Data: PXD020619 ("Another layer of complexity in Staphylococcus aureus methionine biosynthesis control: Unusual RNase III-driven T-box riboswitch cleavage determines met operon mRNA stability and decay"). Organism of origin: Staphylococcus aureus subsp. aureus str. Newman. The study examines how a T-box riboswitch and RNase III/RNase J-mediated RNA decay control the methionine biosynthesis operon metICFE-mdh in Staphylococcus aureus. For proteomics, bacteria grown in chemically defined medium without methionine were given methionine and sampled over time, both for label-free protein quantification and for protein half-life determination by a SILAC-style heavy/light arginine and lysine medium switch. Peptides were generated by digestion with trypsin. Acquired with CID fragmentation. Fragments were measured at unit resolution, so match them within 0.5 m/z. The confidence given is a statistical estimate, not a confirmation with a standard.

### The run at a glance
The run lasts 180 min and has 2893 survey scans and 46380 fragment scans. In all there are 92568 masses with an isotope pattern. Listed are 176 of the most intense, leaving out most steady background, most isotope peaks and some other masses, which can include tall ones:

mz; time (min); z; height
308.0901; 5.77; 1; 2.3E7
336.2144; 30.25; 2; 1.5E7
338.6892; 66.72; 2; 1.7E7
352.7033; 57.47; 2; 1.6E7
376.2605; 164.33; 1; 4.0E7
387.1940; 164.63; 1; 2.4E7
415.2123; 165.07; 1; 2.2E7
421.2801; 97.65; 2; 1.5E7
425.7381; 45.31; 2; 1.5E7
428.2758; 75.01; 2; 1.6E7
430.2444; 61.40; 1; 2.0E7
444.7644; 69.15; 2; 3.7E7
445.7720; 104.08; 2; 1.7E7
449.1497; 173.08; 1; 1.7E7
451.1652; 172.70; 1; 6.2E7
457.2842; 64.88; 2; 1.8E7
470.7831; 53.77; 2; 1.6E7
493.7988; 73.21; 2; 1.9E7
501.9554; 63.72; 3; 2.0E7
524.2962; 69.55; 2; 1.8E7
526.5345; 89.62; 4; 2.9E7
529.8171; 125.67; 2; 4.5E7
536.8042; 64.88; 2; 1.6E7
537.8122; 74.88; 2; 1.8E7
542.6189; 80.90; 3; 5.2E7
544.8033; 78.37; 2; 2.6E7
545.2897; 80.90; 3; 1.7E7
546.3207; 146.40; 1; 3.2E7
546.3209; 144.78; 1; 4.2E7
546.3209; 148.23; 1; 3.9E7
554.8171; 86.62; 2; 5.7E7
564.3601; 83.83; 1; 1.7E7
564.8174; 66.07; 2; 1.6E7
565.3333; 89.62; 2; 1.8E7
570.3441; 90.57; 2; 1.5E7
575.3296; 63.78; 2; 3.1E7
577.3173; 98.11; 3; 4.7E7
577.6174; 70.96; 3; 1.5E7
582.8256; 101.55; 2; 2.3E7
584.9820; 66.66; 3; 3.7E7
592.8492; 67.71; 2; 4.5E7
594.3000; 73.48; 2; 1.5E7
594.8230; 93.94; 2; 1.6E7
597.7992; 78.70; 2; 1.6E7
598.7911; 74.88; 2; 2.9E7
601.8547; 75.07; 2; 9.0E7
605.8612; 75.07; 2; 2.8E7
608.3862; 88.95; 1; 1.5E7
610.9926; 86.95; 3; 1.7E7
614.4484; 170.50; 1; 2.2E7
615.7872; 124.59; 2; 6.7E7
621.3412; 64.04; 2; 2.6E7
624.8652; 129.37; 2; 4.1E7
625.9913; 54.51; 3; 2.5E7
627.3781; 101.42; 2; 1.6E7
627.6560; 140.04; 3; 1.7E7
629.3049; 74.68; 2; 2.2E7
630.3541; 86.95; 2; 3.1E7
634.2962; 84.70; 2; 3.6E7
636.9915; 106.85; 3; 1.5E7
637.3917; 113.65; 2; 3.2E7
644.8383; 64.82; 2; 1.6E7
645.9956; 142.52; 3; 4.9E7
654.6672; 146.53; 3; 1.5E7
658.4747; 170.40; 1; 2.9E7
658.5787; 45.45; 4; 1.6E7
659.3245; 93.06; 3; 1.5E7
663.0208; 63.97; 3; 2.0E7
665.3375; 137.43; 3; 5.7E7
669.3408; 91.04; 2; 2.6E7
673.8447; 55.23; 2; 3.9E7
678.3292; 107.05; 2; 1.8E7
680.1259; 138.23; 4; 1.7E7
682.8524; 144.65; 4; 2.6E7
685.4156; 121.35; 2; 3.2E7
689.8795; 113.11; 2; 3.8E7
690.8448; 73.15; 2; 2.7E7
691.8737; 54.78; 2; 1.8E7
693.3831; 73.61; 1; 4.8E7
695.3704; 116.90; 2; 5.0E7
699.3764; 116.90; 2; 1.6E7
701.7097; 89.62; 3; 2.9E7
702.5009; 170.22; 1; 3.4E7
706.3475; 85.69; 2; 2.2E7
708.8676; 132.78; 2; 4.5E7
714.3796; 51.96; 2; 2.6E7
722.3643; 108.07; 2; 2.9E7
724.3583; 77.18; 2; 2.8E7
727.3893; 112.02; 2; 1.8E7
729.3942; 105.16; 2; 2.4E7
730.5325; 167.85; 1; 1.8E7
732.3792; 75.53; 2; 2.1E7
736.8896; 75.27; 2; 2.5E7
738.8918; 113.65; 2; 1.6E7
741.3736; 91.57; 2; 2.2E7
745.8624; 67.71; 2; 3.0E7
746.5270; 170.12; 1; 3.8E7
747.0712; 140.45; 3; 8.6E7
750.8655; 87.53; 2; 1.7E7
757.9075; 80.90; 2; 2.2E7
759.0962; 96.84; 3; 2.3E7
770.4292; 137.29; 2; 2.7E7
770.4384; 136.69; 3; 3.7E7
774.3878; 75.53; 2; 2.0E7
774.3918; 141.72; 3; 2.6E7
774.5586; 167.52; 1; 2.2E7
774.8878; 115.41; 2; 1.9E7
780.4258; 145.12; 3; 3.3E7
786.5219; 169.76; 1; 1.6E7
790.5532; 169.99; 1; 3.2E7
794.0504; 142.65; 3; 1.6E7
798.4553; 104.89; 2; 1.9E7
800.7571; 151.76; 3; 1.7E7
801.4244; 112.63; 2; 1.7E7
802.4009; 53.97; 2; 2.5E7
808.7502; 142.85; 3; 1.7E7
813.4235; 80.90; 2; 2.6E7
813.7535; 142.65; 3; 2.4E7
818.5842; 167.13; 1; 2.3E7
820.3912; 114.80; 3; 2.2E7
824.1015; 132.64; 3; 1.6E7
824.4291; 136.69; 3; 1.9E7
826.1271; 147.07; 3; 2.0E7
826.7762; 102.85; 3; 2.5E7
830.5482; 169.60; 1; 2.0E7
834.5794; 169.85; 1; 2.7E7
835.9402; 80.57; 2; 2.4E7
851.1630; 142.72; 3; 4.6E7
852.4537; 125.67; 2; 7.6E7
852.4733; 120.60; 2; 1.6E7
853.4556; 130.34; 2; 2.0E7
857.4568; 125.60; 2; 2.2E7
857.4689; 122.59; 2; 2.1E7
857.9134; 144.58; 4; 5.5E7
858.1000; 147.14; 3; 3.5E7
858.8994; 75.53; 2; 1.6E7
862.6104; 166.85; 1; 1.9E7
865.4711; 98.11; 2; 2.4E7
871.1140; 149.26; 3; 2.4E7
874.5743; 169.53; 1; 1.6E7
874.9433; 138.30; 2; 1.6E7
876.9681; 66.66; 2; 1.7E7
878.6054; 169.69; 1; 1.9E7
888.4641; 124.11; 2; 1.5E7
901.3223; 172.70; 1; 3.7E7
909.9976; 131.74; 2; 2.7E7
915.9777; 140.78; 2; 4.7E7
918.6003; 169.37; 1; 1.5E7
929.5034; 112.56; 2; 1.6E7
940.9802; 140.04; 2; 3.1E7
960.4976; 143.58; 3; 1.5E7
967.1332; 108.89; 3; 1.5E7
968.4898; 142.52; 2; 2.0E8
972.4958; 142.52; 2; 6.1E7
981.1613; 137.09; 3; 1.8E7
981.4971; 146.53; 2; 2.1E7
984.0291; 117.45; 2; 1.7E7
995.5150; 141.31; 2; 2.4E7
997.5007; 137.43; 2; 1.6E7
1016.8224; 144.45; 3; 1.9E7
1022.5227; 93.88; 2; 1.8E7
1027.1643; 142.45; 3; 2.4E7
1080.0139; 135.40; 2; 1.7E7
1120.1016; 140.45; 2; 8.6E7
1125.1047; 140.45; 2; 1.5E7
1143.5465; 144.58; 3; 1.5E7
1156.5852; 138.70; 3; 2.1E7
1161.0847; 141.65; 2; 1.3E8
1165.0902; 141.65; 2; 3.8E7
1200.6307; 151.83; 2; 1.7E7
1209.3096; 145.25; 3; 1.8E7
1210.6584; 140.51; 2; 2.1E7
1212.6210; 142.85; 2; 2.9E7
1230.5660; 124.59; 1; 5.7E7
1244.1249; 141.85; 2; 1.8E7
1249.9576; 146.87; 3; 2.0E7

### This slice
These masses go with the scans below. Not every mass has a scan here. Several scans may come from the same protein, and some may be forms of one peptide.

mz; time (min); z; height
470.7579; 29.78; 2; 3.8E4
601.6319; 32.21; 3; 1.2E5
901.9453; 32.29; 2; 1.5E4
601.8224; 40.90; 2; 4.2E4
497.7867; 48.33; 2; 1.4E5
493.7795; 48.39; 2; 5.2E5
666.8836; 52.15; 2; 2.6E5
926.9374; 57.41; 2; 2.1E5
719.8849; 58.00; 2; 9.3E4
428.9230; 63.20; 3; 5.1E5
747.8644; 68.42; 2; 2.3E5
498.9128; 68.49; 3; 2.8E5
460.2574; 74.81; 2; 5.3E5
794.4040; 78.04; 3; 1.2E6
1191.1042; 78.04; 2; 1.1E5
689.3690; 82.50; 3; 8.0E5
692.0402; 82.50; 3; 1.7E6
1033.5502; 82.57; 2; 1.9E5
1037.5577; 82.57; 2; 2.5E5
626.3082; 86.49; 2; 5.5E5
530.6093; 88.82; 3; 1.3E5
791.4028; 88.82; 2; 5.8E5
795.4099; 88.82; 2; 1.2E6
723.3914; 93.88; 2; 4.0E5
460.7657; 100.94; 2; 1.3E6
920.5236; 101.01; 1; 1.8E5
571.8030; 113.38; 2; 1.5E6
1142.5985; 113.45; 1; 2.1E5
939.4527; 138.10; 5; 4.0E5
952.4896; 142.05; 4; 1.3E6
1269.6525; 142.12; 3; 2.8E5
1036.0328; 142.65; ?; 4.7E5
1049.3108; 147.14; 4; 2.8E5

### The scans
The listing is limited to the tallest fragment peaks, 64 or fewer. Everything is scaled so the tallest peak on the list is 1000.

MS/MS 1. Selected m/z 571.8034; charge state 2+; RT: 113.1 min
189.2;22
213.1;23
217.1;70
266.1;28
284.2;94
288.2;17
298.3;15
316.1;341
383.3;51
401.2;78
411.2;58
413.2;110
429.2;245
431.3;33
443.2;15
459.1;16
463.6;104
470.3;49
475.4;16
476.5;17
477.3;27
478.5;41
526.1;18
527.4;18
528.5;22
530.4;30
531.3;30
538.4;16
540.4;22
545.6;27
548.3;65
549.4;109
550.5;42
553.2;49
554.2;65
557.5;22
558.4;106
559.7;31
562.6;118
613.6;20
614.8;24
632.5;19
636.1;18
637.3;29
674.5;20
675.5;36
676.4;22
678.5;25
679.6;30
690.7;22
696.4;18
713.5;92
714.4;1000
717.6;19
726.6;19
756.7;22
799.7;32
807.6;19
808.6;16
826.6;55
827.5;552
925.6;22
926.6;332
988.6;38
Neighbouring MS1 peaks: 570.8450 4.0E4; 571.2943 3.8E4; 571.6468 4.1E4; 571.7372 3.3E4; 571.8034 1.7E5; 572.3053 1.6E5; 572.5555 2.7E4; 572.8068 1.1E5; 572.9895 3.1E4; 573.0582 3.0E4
Putative IDs:
#1 TDVLFPWEK[Label:13C(6)15N(2)], high
Peak identities: {"189.2": "a2", "217.1": "b2", "266.1": "y2-H2O", "284.2": "y2", "288.2": "a3", "316.1": "b3", "411.2": "b4-H2O", "429.2": "b4", "463.6": "y7^2+", "470.3": "y3", "548.3": "a5", "549.4": "y4-H2O", "550.5": "y4-H2O M+1", "558.4": "b5-H2O", "562.6": "p-H2O^2+", "714.4": "y5", "827.5": "y6", "926.6": "y7", "988.6": "b8"}

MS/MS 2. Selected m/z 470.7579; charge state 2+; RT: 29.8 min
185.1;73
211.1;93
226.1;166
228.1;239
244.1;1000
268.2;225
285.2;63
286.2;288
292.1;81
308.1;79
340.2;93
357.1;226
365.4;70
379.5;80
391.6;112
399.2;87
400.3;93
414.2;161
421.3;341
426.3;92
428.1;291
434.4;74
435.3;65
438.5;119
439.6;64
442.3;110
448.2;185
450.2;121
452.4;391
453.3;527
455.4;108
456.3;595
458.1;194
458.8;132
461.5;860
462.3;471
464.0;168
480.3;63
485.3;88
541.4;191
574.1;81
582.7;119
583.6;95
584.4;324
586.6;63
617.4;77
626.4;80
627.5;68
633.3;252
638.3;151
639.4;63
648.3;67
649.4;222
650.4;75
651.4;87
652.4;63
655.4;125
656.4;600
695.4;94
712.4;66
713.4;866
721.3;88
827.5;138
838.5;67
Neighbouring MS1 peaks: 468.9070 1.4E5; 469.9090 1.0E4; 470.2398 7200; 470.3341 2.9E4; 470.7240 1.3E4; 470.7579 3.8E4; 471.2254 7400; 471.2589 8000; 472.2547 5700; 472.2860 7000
Putative IDs:
#1 LNEQGITR[Label:13C(6)15N(4)], high
Peak identities: {"185.1": "y1", "211.1": "b2-NH3", "228.1": "b2", "268.2": "y2-H2O", "286.2": "y2", "340.2": "b3-NH3", "357.1": "b3", "399.2": "y3", "414.2": "y7^2+", "456.3": "y4", "461.5": "p-H2O^2+", "485.3": "b4", "584.4": "y5", "638.3": "b6-NH3", "639.4": "b6-NH3 M+1", "655.4": "b6", "695.4": "y6-H2O", "713.4": "y6", "827.5": "y7"}

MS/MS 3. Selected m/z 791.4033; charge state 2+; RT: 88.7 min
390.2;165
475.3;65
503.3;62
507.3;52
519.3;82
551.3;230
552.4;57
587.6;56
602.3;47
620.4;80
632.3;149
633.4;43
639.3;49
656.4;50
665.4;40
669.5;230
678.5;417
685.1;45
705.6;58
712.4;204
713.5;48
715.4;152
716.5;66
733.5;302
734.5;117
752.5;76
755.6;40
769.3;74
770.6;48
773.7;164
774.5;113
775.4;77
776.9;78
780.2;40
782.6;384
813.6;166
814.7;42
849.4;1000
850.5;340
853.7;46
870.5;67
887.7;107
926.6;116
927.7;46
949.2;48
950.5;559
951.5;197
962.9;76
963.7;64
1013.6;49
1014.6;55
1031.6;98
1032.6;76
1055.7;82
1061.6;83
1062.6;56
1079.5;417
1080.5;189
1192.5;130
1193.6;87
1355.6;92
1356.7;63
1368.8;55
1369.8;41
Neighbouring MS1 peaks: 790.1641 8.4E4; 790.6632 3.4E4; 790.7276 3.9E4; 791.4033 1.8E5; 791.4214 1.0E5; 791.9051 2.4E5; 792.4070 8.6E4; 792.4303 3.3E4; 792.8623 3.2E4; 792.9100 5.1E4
Putative IDs:
#1 LIYIETPSNPC[Carbamidomethyl]FK, high
Peak identities: {"390.2": "b3", "475.3": "a4", "503.3": "b4", "551.3": "y4", "552.4": "y4 M+1", "632.3": "b5", "633.4": "b5 M+1", "665.4": "y5", "669.5": "y11-H2O^2+", "678.5": "y11^2+", "715.4": "b6-H2O", "716.5": "b6-H2O M+1", "733.5": "b6", "734.5": "b6 M+1", "752.5": "y6", "782.6": "p-H2O^2+", "849.4": "y7", "850.5": "y7 M+1", "950.5": "y8", "951.5": "y8 M+1", "1013.6": "b9-H2O", "1014.6": "b9-NH3", "1031.6": "b9", "1032.6": "b9 M+1", "1061.6": "y9-H2O", "1079.5": "y9", "1080.5": "y9 M+1", "1192.5": "y10", "1193.6": "y10 M+1", "1355.6": "y11", "1356.7": "y11 M+1"}

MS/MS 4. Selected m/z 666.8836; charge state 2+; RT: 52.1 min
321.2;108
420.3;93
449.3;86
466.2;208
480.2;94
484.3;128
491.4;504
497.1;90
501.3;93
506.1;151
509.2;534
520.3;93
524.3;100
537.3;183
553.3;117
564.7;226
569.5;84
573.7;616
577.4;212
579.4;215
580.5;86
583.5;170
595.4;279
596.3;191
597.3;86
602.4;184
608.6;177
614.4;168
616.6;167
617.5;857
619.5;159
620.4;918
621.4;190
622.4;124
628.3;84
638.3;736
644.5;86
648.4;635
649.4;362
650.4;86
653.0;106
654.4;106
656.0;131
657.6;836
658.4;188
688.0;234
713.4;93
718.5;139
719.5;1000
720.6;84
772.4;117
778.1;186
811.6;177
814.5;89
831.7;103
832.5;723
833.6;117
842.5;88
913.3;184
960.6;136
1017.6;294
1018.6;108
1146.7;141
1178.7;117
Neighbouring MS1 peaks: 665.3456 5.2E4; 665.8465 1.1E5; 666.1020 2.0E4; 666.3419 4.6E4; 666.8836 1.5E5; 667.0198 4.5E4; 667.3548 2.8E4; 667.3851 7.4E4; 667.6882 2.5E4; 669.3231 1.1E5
Putative IDs:
#1 VSEGQLVEAVR[Label:13C(6)15N(4)]K[Label:13C(6)15N(2)], high
Peak identities: {"321.2": "y2", "420.3": "y3", "484.3": "b5-NH3", "491.4": "y4", "501.3": "b5", "509.2": "y9^2+", "573.7": "y10^2+", "602.4": "y5-H2O", "614.4": "b6", "617.5": "y11^2+", "620.4": "y5", "621.4": "y5 M+1", "657.6": "p-H2O^2+", "713.4": "b7", "719.5": "y6", "720.6": "y6 M+1", "814.5": "a8 or y7-H2O", "832.5": "y7", "833.6": "y7 M+1", "842.5": "b8", "960.6": "y8", "1017.6": "y9", "1018.6": "y9 M+1", "1146.7": "y10", "1178.7": "b11"}

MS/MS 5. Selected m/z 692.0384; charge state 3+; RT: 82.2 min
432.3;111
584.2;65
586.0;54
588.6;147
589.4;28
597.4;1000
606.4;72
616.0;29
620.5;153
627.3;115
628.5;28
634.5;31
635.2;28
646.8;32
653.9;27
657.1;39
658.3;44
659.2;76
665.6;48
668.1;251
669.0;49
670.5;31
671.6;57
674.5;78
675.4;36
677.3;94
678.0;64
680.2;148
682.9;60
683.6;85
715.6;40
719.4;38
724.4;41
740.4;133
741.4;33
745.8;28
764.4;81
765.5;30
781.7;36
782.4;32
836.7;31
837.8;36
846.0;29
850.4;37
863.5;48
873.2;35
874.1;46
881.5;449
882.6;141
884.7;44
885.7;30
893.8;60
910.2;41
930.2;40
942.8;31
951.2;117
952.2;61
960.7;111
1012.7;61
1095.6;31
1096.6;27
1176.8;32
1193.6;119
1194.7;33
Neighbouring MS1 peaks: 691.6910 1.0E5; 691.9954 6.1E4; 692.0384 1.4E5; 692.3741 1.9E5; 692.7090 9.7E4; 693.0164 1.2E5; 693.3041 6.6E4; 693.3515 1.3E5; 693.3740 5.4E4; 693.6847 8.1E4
Putative IDs:
#1 AHVIYPTVPENLINEQTK[Label:13C(6)15N(2)], high
Peak identities: {"432.3": "b8-H2O^2+", "597.4": "y10^2+", "627.3": "y5", "628.5": "y5 M+1", "668.1": "b12^2+", "724.4": "b13^2+", "740.4": "y6", "741.4": "y6 M+1", "764.4": "b7-H2O", "765.5": "b7-H2O M+1", "846.0": "b15^2+", "863.5": "b8-H2O", "881.5": "b8", "882.6": "b8 M+1", "960.7": "b17^2+", "1193.6": "y10", "1194.7": "y10 M+1"}

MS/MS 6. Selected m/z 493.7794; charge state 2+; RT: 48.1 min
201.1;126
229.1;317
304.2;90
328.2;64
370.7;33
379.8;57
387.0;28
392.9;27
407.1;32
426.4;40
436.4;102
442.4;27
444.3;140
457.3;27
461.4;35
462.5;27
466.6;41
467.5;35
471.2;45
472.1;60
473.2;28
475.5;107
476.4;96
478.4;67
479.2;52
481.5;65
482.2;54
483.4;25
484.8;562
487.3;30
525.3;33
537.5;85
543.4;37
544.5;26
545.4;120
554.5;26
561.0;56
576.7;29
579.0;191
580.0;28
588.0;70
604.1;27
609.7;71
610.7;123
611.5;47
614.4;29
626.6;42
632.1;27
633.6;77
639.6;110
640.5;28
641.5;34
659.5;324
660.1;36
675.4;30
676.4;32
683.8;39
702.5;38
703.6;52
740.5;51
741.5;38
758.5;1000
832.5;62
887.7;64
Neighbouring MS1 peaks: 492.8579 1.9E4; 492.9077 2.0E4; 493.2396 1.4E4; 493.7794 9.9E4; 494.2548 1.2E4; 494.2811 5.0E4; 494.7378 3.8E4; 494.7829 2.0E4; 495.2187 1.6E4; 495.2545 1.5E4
Putative IDs:
#1 VEVNTPLSK, high
Peak identities: {"201.1": "a2", "229.1": "b2", "328.2": "b3", "442.4": "b4", "444.3": "y4", "484.8": "p-H2O^2+", "525.3": "b5-H2O", "543.4": "b5", "545.4": "y5", "641.5": "y6-H2O", "659.5": "y6", "740.5": "y7-H2O", "758.5": "y7"}

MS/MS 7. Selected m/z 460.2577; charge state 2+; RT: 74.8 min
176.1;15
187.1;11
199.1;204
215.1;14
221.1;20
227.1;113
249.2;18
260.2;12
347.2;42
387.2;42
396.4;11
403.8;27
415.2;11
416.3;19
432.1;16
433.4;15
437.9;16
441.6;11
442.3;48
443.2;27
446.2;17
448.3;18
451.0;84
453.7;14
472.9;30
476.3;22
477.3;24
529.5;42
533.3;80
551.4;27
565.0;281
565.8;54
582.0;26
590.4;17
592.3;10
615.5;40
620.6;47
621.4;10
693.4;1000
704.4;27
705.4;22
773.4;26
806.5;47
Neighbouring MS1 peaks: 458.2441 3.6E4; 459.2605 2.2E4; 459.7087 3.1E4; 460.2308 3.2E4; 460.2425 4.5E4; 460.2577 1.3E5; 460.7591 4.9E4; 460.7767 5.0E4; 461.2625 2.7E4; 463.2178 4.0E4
Putative IDs:
#1 LIC[Carbamidomethyl]SWLK, high
Peak identities: {"199.1": "a2", "227.1": "b2", "260.2": "y2", "347.2": "y5^2+", "387.2": "b3", "403.8": "y6^2+", "451.0": "p-H2O^2+", "533.3": "y4", "693.4": "y5", "773.4": "b6", "806.5": "y6"}

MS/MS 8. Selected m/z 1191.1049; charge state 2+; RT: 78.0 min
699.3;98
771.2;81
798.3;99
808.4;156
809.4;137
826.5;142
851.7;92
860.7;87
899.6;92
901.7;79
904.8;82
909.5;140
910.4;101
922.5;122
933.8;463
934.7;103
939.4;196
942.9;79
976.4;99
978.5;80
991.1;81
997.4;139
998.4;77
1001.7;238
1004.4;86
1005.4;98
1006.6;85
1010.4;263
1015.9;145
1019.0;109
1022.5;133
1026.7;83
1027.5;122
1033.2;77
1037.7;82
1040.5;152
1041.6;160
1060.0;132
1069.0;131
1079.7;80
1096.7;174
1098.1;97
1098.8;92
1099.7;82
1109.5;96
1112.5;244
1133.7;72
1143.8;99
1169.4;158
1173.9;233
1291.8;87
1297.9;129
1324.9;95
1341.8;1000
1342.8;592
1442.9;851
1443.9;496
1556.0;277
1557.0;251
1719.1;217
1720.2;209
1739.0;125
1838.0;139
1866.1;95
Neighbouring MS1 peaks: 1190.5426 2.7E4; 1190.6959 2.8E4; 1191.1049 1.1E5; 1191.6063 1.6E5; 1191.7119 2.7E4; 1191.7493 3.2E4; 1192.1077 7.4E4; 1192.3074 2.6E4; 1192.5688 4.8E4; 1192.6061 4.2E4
Putative IDs:
#1 TGGNADFYITPTKNEEVQAVVK, high
Peak identities: {"798.3": "a8", "808.4": "b8-H2O", "826.5": "b8", "901.7": "y8", "922.5": "b9-NH3", "933.8": "y16^2+", "939.4": "b9", "991.1": "y17^2+", "1015.9": "y9", "1022.5": "b10-H2O", "1026.7": "y18^2+", "1040.5": "b10", "1112.5": "y20^2+", "1143.8": "y10", "1324.9": "y12-NH3", "1341.8": "y12", "1342.8": "y12 M+1", "1442.9": "y13", "1443.9": "y13 M+1", "1556.0": "y14", "1557.0": "y14 M+1", "1719.1": "y15", "1720.2": "y15 M+1", "1739.0": "b16", "1838.0": "b17", "1866.1": "y16"}

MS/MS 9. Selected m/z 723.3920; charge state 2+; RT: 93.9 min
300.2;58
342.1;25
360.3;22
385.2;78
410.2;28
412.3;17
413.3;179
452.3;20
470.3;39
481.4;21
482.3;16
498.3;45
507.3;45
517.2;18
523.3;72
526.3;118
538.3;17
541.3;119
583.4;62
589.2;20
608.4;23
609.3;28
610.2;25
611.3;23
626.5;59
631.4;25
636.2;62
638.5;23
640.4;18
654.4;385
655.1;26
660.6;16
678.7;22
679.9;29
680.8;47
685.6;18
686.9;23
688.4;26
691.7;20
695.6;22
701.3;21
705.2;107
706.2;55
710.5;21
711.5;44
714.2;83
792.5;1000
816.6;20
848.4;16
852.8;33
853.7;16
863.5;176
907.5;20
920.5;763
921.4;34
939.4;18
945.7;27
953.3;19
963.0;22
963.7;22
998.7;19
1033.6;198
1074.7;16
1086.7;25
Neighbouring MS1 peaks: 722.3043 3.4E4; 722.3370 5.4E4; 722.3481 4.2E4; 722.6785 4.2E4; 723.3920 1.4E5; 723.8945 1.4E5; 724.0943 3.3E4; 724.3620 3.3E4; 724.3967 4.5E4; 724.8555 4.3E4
Putative IDs:
#1 AIDIIGAPSTFGQR, high
Peak identities: {"300.2": "b3", "360.3": "y3", "385.2": "a4", "413.3": "b4", "507.3": "y4", "526.3": "b5", "583.4": "b6", "608.4": "y5", "626.5": "a7", "631.4": "y12^2+", "654.4": "b7", "714.2": "p-H2O^2+", "792.5": "y7", "863.5": "y8", "920.5": "y9", "921.4": "y9 M+1", "1033.6": "y10", "1086.7": "b11"}

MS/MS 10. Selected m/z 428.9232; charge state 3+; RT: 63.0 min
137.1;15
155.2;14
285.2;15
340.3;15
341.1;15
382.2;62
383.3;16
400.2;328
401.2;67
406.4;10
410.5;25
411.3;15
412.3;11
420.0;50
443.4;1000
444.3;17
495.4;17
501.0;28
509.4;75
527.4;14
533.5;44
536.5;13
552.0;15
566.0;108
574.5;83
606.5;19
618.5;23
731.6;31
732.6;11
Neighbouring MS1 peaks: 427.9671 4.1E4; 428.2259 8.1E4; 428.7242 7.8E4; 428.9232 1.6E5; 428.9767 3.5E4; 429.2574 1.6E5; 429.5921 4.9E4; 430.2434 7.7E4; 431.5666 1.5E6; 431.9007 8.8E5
Putative IDs:
#1 HFDLR[Label:13C(6)15N(4)]PAGIIK[Label:13C(6)15N(2)], high
Peak identities: {"382.2": "b3-H2O", "383.3": "b3-H2O M+1", "400.2": "b3", "401.2": "b3 M+1", "443.4": "y8^2+", "509.4": "y5", "566.0": "b10^2+", "574.5": "y10^2+", "606.5": "y6"}

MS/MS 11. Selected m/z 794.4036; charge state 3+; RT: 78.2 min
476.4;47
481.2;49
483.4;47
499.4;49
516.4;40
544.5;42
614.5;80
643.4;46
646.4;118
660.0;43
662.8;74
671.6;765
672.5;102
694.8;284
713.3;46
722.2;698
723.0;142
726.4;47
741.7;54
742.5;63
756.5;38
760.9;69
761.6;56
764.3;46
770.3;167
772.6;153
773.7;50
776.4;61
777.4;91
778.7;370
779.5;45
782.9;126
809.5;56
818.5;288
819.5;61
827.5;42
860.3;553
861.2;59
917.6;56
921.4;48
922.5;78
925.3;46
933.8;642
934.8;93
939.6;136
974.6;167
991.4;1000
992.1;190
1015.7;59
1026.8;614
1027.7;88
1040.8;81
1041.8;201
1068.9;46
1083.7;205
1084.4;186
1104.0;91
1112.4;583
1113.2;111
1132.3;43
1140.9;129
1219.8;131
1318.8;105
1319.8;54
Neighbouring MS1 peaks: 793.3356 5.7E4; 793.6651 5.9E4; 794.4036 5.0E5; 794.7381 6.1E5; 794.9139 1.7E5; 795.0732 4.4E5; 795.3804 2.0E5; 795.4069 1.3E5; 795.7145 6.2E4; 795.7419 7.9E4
Same neutral mass as scan 8, at another charge and at about the same time. Shared peaks include that scan's b9, y9, y16^2+, y17^2+, y18^2+ and y20^2+.
Putative IDs:
#1 TGGNADFYITPTKNEEVQAVVK, high
Peak identities: {"516.4": "b6", "544.5": "y5", "643.4": "y6", "646.4": "b7-NH3", "671.6": "y12^2+", "722.2": "y13^2+", "772.6": "y7", "773.7": "y7 M+1", "778.7": "y14^2+", "860.3": "y15^2+", "921.4": "b9-H2O", "933.8": "y16^2+", "939.6": "b9", "974.6": "b18-H2O^2+", "991.4": "y17^2+", "1015.7": "y9", "1026.8": "y18^2+", "1083.7": "y19^2+", "1112.4": "y20^2+", "1140.9": "y21^2+"}

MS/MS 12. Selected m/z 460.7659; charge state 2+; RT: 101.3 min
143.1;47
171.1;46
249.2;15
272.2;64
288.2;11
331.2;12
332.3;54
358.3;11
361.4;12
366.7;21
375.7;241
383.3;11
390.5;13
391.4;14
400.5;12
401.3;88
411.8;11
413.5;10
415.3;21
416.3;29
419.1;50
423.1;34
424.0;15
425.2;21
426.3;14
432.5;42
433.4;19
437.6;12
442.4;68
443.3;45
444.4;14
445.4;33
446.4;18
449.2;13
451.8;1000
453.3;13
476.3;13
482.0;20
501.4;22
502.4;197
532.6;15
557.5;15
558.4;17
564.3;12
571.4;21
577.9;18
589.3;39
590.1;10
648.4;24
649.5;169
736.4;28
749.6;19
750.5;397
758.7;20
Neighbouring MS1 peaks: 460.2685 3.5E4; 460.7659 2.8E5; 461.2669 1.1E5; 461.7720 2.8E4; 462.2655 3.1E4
Putative IDs:
#1 GITFGLFR[Label:13C(6)15N(4)], high
Peak identities: {"143.1": "a2", "171.1": "b2", "272.2": "b3", "332.3": "y2", "375.7": "y6^2+", "401.3": "b4-H2O", "432.5": "y7^2+", "445.4": "y3", "451.8": "p-H2O^2+", "502.4": "y4", "571.4": "b6-H2O", "589.3": "b6", "649.5": "y5", "736.4": "b7", "750.5": "y6"}

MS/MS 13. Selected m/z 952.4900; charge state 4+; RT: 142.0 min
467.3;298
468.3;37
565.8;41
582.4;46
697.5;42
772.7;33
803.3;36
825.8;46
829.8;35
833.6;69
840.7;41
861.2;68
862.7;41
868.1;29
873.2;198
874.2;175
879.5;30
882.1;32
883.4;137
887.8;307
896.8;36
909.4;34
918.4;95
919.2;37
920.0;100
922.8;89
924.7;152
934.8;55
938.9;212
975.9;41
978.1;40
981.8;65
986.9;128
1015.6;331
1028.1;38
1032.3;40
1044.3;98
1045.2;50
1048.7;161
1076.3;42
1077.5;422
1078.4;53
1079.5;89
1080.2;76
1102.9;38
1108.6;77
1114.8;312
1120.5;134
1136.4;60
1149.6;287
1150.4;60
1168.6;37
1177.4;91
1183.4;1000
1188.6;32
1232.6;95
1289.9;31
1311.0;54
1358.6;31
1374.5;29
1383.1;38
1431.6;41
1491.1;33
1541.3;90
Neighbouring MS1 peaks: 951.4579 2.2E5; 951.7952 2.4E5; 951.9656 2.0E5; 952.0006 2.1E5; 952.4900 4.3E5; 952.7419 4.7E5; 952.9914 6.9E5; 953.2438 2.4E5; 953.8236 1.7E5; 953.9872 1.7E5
Putative IDs:
#1 LFTSESVTEGHPDK[Label:13C(6)15N(2)]IADQVSDAILDAILK[Label:13C(6)15N(2)]DDPNAR[Label:13C(6)15N(4)], high
Peak identities: {"467.3": "y4", "468.3": "y4 M+1", "565.8": "y10^2+", "582.4": "y5", "697.5": "y6", "833.6": "y7", "873.2": "y16^2+", "918.4": "b17^2+", "922.8": "y17^2+", "938.9": "y26^3+", "986.9": "y18^2+", "1015.6": "y28^3+", "1044.3": "y19^2+", "1048.7": "y29^3+", "1077.5": "y30^3+", "1079.5": "y20^2+", "1120.5": "y31^3+", "1149.6": "y32^3+", "1168.6": "b22^2+", "1183.4": "y33^3+", "1188.6": "b11"}

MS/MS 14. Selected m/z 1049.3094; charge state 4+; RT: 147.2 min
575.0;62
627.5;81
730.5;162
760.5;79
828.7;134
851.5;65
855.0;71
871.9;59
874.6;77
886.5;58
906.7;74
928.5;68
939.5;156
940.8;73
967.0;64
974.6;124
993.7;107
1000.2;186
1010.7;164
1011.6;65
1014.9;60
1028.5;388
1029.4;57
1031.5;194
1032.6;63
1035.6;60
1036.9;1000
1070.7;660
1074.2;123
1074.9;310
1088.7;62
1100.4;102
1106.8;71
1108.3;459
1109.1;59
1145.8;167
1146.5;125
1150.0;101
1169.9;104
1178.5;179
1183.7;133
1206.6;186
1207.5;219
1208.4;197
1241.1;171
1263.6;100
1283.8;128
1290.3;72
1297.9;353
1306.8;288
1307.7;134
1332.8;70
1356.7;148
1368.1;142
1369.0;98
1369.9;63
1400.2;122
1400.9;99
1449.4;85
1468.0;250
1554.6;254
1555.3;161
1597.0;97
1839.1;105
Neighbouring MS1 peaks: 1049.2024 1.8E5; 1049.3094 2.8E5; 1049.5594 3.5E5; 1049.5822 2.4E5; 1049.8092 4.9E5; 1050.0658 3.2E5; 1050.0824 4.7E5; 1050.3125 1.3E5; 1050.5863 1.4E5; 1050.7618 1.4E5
Putative IDs:
#1 AQQFVDALTLPLVSVSLGGVETILSHPATMSHAALPEEVR[Label:13C(6)15N(4)], high
Peak identities: {"760.5": "b7", "828.7": "y15^2+", "928.5": "y17^2+", "974.6": "b9", "1031.5": "y9", "1032.6": "y9 M+1", "1035.6": "y19^2+", "1036.9": "y30^3+", "1070.7": "b10-NH3", "1100.4": "y20^2+ or y10-H2O", "1108.3": "y32^3+", "1145.8": "y33^3+", "1150.0": "y21^2+", "1178.5": "y22^2+", "1206.6": "y23^2+", "1263.6": "y24^2+", "1297.9": "b12 or y25-H2O^2+", "1306.8": "y25^2+", "1356.7": "y26^2+", "1400.2": "y27^2+", "1449.4": "y28^2+", "1554.6": "y30^2+"}

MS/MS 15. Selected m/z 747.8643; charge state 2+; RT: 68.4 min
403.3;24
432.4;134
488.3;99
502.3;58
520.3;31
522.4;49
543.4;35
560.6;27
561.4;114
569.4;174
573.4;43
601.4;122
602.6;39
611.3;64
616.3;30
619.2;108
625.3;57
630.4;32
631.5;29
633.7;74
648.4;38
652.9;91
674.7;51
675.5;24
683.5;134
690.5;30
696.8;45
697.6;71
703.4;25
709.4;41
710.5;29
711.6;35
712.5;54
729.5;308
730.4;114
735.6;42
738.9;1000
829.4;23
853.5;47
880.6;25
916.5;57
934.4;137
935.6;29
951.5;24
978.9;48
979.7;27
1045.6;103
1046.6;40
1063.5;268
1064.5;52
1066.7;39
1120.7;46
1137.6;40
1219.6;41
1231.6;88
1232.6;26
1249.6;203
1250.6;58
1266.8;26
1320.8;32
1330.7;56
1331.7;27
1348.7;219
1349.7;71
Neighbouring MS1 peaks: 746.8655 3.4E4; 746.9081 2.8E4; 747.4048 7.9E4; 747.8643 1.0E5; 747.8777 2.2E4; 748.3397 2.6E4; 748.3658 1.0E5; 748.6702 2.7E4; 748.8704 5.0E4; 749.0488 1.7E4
Putative IDs:
#1 EVEAGRYEEWVK, high
Peak identities: {"432.4": "y3", "543.4": "y4-H2O", "561.4": "y4", "569.4": "y9^2+", "683.5": "y11^2+", "690.5": "y5", "738.9": "p-H2O^2+", "853.5": "y6", "916.5": "b8-H2O", "934.4": "b8", "1045.6": "b9-H2O", "1063.5": "b9", "1064.5": "b9 M+1", "1066.7": "y8", "1120.7": "y9-NH3", "1137.6": "y9", "1231.6": "b10-H2O", "1249.6": "b10", "1250.6": "b10 M+1", "1266.8": "y10", "1330.7": "b11-H2O", "1348.7": "b11", "1349.7": "b11 M+1"}

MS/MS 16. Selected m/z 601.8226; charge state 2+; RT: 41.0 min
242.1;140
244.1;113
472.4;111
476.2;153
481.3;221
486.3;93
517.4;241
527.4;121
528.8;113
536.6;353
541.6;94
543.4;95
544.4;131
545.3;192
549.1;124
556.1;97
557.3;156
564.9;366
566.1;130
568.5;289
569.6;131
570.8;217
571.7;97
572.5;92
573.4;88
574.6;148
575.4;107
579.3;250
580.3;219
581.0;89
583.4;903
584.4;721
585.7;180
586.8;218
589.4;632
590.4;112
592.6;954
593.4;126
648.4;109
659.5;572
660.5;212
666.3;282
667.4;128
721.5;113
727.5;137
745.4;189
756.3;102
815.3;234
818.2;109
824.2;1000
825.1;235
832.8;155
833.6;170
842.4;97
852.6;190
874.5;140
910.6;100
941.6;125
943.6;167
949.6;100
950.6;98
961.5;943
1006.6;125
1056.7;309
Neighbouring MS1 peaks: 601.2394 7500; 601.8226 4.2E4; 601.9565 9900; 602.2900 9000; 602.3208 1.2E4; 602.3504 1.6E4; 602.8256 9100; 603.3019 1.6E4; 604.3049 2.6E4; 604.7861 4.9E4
Putative IDs:
#1 LQSELDRVDK, high
Peak identities: {"242.1": "b2", "244.1": "y2-H2O", "481.3": "y8^2+", "517.4": "y4", "545.3": "y9^2+", "592.6": "p-H2O^2+", "727.5": "y6-H2O", "745.4": "y6", "842.4": "b7", "874.5": "y7", "941.6": "b8", "961.5": "y8", "1056.7": "b9"}

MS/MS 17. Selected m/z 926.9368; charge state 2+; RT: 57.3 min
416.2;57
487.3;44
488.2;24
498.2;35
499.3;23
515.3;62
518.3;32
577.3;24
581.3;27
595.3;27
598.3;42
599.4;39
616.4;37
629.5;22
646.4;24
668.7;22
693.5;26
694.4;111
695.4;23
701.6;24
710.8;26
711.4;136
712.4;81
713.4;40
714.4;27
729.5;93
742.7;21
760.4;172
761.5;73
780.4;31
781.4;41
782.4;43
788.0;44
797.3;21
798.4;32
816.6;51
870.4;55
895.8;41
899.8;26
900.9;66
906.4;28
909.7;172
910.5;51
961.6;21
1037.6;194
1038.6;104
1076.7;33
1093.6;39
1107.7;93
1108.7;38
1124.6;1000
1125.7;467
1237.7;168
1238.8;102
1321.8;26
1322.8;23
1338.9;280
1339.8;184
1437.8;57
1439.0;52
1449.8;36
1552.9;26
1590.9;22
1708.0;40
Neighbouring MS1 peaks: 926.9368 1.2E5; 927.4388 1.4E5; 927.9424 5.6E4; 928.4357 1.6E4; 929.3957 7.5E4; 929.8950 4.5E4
Putative IDs:
#1 NEGDVTISNYNQNSAVK, high
Peak identities: {"416.2": "b4", "487.3": "a5", "498.2": "b5-NH3", "515.3": "b5", "518.3": "y5", "598.3": "b6-H2O", "616.4": "b6", "629.5": "y6-NH3", "646.4": "y6", "701.6": "a7", "711.4": "b7-H2O", "729.5": "b7", "760.4": "y7", "761.5": "y7 M+1", "798.4": "b8-H2O", "816.6": "b8", "1037.6": "y9", "1038.6": "y9 M+1", "1093.6": "b10", "1107.7": "y10-NH3", "1108.7": "y10-NH3 M+1", "1124.6": "y10", "1125.7": "y10 M+1", "1237.7": "y11", "1238.8": "y11 M+1", "1321.8": "y12-NH3", "1322.8": "y12-NH3 M+1", "1338.9": "y12", "1339.8": "y12 M+1", "1437.8": "y13", "1439.0": "y13 M+1", "1449.8": "b13", "1552.9": "y14"}

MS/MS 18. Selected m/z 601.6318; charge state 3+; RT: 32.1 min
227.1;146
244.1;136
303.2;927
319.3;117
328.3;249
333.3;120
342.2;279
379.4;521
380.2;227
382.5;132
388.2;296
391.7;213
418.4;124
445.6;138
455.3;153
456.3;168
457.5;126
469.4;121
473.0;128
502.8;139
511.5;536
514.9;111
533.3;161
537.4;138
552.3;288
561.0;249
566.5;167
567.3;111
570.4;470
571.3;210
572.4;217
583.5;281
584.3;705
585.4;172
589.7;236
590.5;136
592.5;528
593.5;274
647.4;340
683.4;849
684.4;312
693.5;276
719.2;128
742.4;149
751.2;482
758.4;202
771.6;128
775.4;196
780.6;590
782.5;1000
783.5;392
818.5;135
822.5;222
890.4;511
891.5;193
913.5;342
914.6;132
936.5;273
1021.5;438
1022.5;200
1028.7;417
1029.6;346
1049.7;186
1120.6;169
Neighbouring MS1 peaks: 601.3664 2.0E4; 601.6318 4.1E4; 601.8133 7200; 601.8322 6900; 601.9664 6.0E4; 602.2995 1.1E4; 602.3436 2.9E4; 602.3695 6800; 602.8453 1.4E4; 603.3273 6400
Putative IDs:
#1 SRPQTIVMDQNDDKR, high
Peak identities: {"227.1": "b2-NH3", "244.1": "b2", "303.2": "y2", "342.2": "b6^2+", "388.2": "y6^2+", "391.7": "b7^2+", "418.4": "y3", "469.4": "b4", "511.5": "y8^2+", "514.9": "b9^2+", "533.3": "y4", "561.0": "y9^2+", "570.4": "b5", "571.3": "b5 M+1", "647.4": "y5", "683.4": "b6", "684.4": "b6 M+1", "693.5": "b12^2+", "751.2": "b13^2+", "758.4": "y6-NH3", "775.4": "y6", "780.6": "y13^2+", "782.5": "b7", "783.5": "b7 M+1", "890.4": "y7", "891.5": "y7 M+1", "913.5": "b8", "914.6": "b8 M+1", "1021.5": "y8", "1022.5": "y8 M+1", "1028.7": "b9", "1029.6": "b9 M+1", "1120.6": "y9"}

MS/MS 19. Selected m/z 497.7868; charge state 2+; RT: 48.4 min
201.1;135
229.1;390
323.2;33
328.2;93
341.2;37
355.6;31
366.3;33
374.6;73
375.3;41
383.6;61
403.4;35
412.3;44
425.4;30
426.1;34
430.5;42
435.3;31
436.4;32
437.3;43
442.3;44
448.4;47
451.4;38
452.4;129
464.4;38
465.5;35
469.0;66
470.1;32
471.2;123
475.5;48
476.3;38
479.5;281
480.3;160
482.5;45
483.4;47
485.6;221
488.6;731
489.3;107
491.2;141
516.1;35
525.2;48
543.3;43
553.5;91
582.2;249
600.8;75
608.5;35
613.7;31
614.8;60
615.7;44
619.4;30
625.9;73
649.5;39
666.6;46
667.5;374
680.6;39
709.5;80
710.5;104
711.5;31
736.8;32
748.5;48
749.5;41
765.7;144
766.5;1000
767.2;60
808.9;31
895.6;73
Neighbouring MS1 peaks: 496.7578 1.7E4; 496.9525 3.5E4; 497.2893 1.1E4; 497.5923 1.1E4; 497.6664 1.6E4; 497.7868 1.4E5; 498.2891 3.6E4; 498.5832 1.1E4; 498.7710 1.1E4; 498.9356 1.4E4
Against scan 6, the neutral mass is about 8.01 Da heavier. Recurring here: scan 6's b2, b3, b4 and b5. Moved by the same mass: that scan's y4 to 452.4, y5 to 553.5, y6 to 667.5, y7 to 766.5.
Putative IDs:
#1 VEVNTPLSK[Label:13C(6)15N(2)], high
Peak identities: {"201.1": "a2", "229.1": "b2", "328.2": "b3", "425.4": "b4-NH3", "442.3": "b4", "452.4": "y4", "488.6": "p-H2O^2+", "543.3": "b5", "553.5": "y5", "649.5": "y6-H2O", "667.5": "y6", "748.5": "y7-H2O", "766.5": "y7", "895.6": "y8"}

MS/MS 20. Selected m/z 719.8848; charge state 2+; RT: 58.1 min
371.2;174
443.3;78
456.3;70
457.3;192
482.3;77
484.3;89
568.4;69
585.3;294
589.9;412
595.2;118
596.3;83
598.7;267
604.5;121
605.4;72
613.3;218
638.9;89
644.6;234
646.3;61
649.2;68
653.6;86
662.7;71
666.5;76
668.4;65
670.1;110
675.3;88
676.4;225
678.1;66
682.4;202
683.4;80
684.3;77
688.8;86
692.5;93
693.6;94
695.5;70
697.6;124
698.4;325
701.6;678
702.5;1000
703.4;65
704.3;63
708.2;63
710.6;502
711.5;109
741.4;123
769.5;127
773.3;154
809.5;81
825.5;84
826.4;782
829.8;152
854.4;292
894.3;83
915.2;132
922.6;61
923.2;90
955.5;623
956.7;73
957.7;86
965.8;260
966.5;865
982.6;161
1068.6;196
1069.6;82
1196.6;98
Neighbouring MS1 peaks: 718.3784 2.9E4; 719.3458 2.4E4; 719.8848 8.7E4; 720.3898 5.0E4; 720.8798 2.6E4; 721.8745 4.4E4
Putative IDs:
#1 LEQIEGAIQSNTK[Label:13C(6)15N(2)], high
Peak identities: {"371.2": "b3", "456.3": "a4", "457.3": "y4", "484.3": "b4", "568.4": "y5-NH3", "585.3": "y5", "589.9": "y11-H2O^2+", "613.3": "b5", "698.4": "y6", "710.6": "p-H2O^2+", "741.4": "b7", "769.5": "y7", "809.5": "y8-NH3", "826.4": "y8", "854.4": "b8", "955.5": "y9", "982.6": "b9", "1068.6": "y10", "1196.6": "y11"}

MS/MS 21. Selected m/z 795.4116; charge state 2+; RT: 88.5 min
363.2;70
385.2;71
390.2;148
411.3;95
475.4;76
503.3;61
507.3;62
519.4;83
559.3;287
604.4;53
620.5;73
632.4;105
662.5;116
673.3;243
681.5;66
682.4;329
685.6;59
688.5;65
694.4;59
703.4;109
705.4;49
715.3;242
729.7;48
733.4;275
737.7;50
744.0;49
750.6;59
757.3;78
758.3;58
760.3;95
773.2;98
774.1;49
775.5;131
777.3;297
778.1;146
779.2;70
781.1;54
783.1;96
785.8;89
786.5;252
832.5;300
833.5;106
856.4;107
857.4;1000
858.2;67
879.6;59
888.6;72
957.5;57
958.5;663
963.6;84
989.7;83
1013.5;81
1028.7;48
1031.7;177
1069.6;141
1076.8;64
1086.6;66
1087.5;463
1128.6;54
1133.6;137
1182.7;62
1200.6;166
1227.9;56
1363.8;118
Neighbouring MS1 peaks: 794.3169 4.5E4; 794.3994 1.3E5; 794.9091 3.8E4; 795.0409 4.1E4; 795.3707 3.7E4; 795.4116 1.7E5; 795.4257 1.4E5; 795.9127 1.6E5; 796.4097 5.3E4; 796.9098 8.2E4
Relative to scan 3, the neutral mass is about 8.02 Da heavier. Shared peaks include that scan's b3, b4, b5, b6 and b9. Moved by the same mass: that scan's y4 to 559.3, y5 to 673.3, y6 to 760.3, y7 to 857.4, y8 to 958.5.
Putative IDs:
#1 LIYIETPSNPC[Carbamidomethyl]FK[Label:13C(6)15N(2)], high
Peak identities: {"390.2": "b3", "475.4": "a4", "503.3": "b4", "559.3": "y4", "604.4": "a5", "632.4": "b5", "673.3": "y5", "682.4": "y11^2+", "705.4": "a6", "733.4": "b6", "760.3": "y6", "786.5": "p-H2O^2+", "857.4": "y7", "958.5": "y8", "1013.5": "b9-H2O", "1031.7": "b9", "1069.6": "y9-H2O", "1087.5": "y9", "1128.6": "b10", "1182.7": "y10-H2O", "1200.6": "y10", "1363.8": "y11"}

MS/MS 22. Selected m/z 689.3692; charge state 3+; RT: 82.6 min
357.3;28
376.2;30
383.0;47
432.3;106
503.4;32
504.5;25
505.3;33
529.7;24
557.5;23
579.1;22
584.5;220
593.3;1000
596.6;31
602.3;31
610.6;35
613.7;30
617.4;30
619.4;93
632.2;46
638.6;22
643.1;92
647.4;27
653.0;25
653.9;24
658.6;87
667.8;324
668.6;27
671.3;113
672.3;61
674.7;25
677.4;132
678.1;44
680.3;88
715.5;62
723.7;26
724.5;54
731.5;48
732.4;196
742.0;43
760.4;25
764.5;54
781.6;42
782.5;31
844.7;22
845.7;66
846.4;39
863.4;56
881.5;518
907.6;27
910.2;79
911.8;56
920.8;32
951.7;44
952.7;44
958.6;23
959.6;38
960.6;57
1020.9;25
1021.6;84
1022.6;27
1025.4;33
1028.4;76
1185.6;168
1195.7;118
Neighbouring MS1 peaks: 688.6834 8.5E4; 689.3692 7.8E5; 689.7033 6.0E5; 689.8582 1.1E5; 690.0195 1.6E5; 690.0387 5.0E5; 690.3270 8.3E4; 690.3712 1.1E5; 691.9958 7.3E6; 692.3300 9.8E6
Relative to scan 5, the neutral mass is about 8.01 Da lighter. Recurring here: scan 5's b8, b12^2+ and b13^2+. Moved by the same mass, divided by the ion's charge: that scan's y5 to 619.4, y6 to 732.4, y10 to 1185.6, y10^2+ to 593.3.
Putative IDs:
#1 AHVIYPTVPENLINEQTK, high
Peak identities: {"376.2": "y3", "432.3": "b8-H2O^2+", "505.3": "y4", "584.5": "b5 or y10-H2O^2+", "593.3": "y10^2+", "619.4": "y5", "643.1": "y11^2+", "667.8": "b12^2+", "724.5": "b13^2+", "732.4": "y6", "742.0": "y13^2+", "764.5": "b7-H2O", "781.6": "b14^2+", "881.5": "b8", "959.6": "y8", "1185.6": "y10"}

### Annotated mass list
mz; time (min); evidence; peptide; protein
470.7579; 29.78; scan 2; LNEQGITR[Label:13C(6)15N(4)]; valS
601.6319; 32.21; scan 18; SRPQTIVMDQNDDKR; NERD domain-containing protein (A0A0H3K8W5)
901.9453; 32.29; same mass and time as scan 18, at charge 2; SRPQTIVMDQNDDKR; NERD domain-containing protein (A0A0H3K8W5)
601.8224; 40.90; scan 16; LQSELDRVDK; valS
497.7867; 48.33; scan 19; VEVNTPLSK[Label:13C(6)15N(2)]; valS
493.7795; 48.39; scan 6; VEVNTPLSK; valS
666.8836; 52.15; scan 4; VSEGQLVEAVR[Label:13C(6)15N(4)]K[Label:13C(6)15N(2)]; metK
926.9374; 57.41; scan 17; NEGDVTISNYNQNSAVK; NERD domain-containing protein (A0A0H3K8W5)
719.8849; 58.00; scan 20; LEQIEGAIQSNTK[Label:13C(6)15N(2)]; cysteine-S-conjugate beta-lyase (A0A0H3K6W7)
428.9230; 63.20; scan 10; HFDLR[Label:13C(6)15N(4)]PAGIIK[Label:13C(6)15N(2)]; metK
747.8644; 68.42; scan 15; EVEAGRYEEWVK; valS
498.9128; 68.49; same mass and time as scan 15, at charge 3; EVEAGRYEEWVK; valS
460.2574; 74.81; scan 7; LIC[Carbamidomethyl]SWLK; Inositol monophosphatase family protein (A0A0H3KA34)
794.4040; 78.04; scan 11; TGGNADFYITPTKNEEVQAVVK; murB
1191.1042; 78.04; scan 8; TGGNADFYITPTKNEEVQAVVK; murB
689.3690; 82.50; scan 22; AHVIYPTVPENLINEQTK; metK
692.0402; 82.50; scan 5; AHVIYPTVPENLINEQTK[Label:13C(6)15N(2)]; metK
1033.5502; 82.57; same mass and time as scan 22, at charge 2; AHVIYPTVPENLINEQTK; metK
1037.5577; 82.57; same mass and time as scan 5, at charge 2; AHVIYPTVPENLINEQTK[Label:13C(6)15N(2)]; metK
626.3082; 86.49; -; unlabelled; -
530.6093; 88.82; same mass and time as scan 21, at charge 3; LIYIETPSNPC[Carbamidomethyl]FK[Label:13C(6)15N(2)]; cysteine-S-conjugate beta-lyase (A0A0H3K6W7)
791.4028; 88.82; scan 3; LIYIETPSNPC[Carbamidomethyl]FK; cysteine-S-conjugate beta-lyase (A0A0H3K6W7)
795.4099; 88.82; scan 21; LIYIETPSNPC[Carbamidomethyl]FK[Label:13C(6)15N(2)]; cysteine-S-conjugate beta-lyase (A0A0H3K6W7)
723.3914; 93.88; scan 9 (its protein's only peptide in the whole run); AIDIIGAPSTFGQR; arg (rests on one peptide)
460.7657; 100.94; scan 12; GITFGLFR[Label:13C(6)15N(4)]; cysteine-S-conjugate beta-lyase (A0A0H3K6W7)
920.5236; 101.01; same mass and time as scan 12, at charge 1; GITFGLFR[Label:13C(6)15N(4)]; cysteine-S-conjugate beta-lyase (A0A0H3K6W7)
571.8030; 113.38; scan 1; TDVLFPWEK[Label:13C(6)15N(2)]; metK
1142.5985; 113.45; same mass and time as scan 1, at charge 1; TDVLFPWEK[Label:13C(6)15N(2)]; metK
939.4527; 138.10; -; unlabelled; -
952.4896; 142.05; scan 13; LFTSESVTEGHPDK[Label:13C(6)15N(2)]IADQVSDAILDAILK[Label:13C(6)15N(2)]DDPNAR[Label:13C(6)15N(4)]; metK
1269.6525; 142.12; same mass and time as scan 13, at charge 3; LFTSESVTEGHPDK[Label:13C(6)15N(2)]IADQVSDAILDAILK[Label:13C(6)15N(2)]DDPNAR[Label:13C(6)15N(4)]; metK
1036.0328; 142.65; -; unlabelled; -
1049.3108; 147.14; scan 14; AQQFVDALTLPLVSVSLGGVETILSHPATMSHAALPEEVR[Label:13C(6)15N(4)]; cysteine-S-conjugate beta-lyase (A0A0H3K6W7)

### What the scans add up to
- Scans 1, 4, 5, 10, 13 and 22: 5 peptides of S-adenosylmethionine synthase (metK, A6QHX0). These scans cover residues 7-41, 218-235, 334-356 and 377-385 of its 397 residues.
- Scans 2, 6, 15, 16 and 19: 4 peptides of Valine--tRNA ligase (valS, A6QHJ8). These scans cover residues 11-22, 96-103, 738-746 and 825-834 of its 876 residues.
- Scans 3, 12, 14, 20 and 21: 4 peptides of cysteine-S-conjugate beta-lyase (NWMN_0350, A0A0H3K6W7). These scans cover residues 125-150, 303-342 and 346-353 of its 386 residues.
- Scans 17 and 18: 2 peptides of NERD domain-containing protein (NWMN_1679, A0A0H3K8W5). These scans cover residues 192-206 and 247-263 of its 302 residues.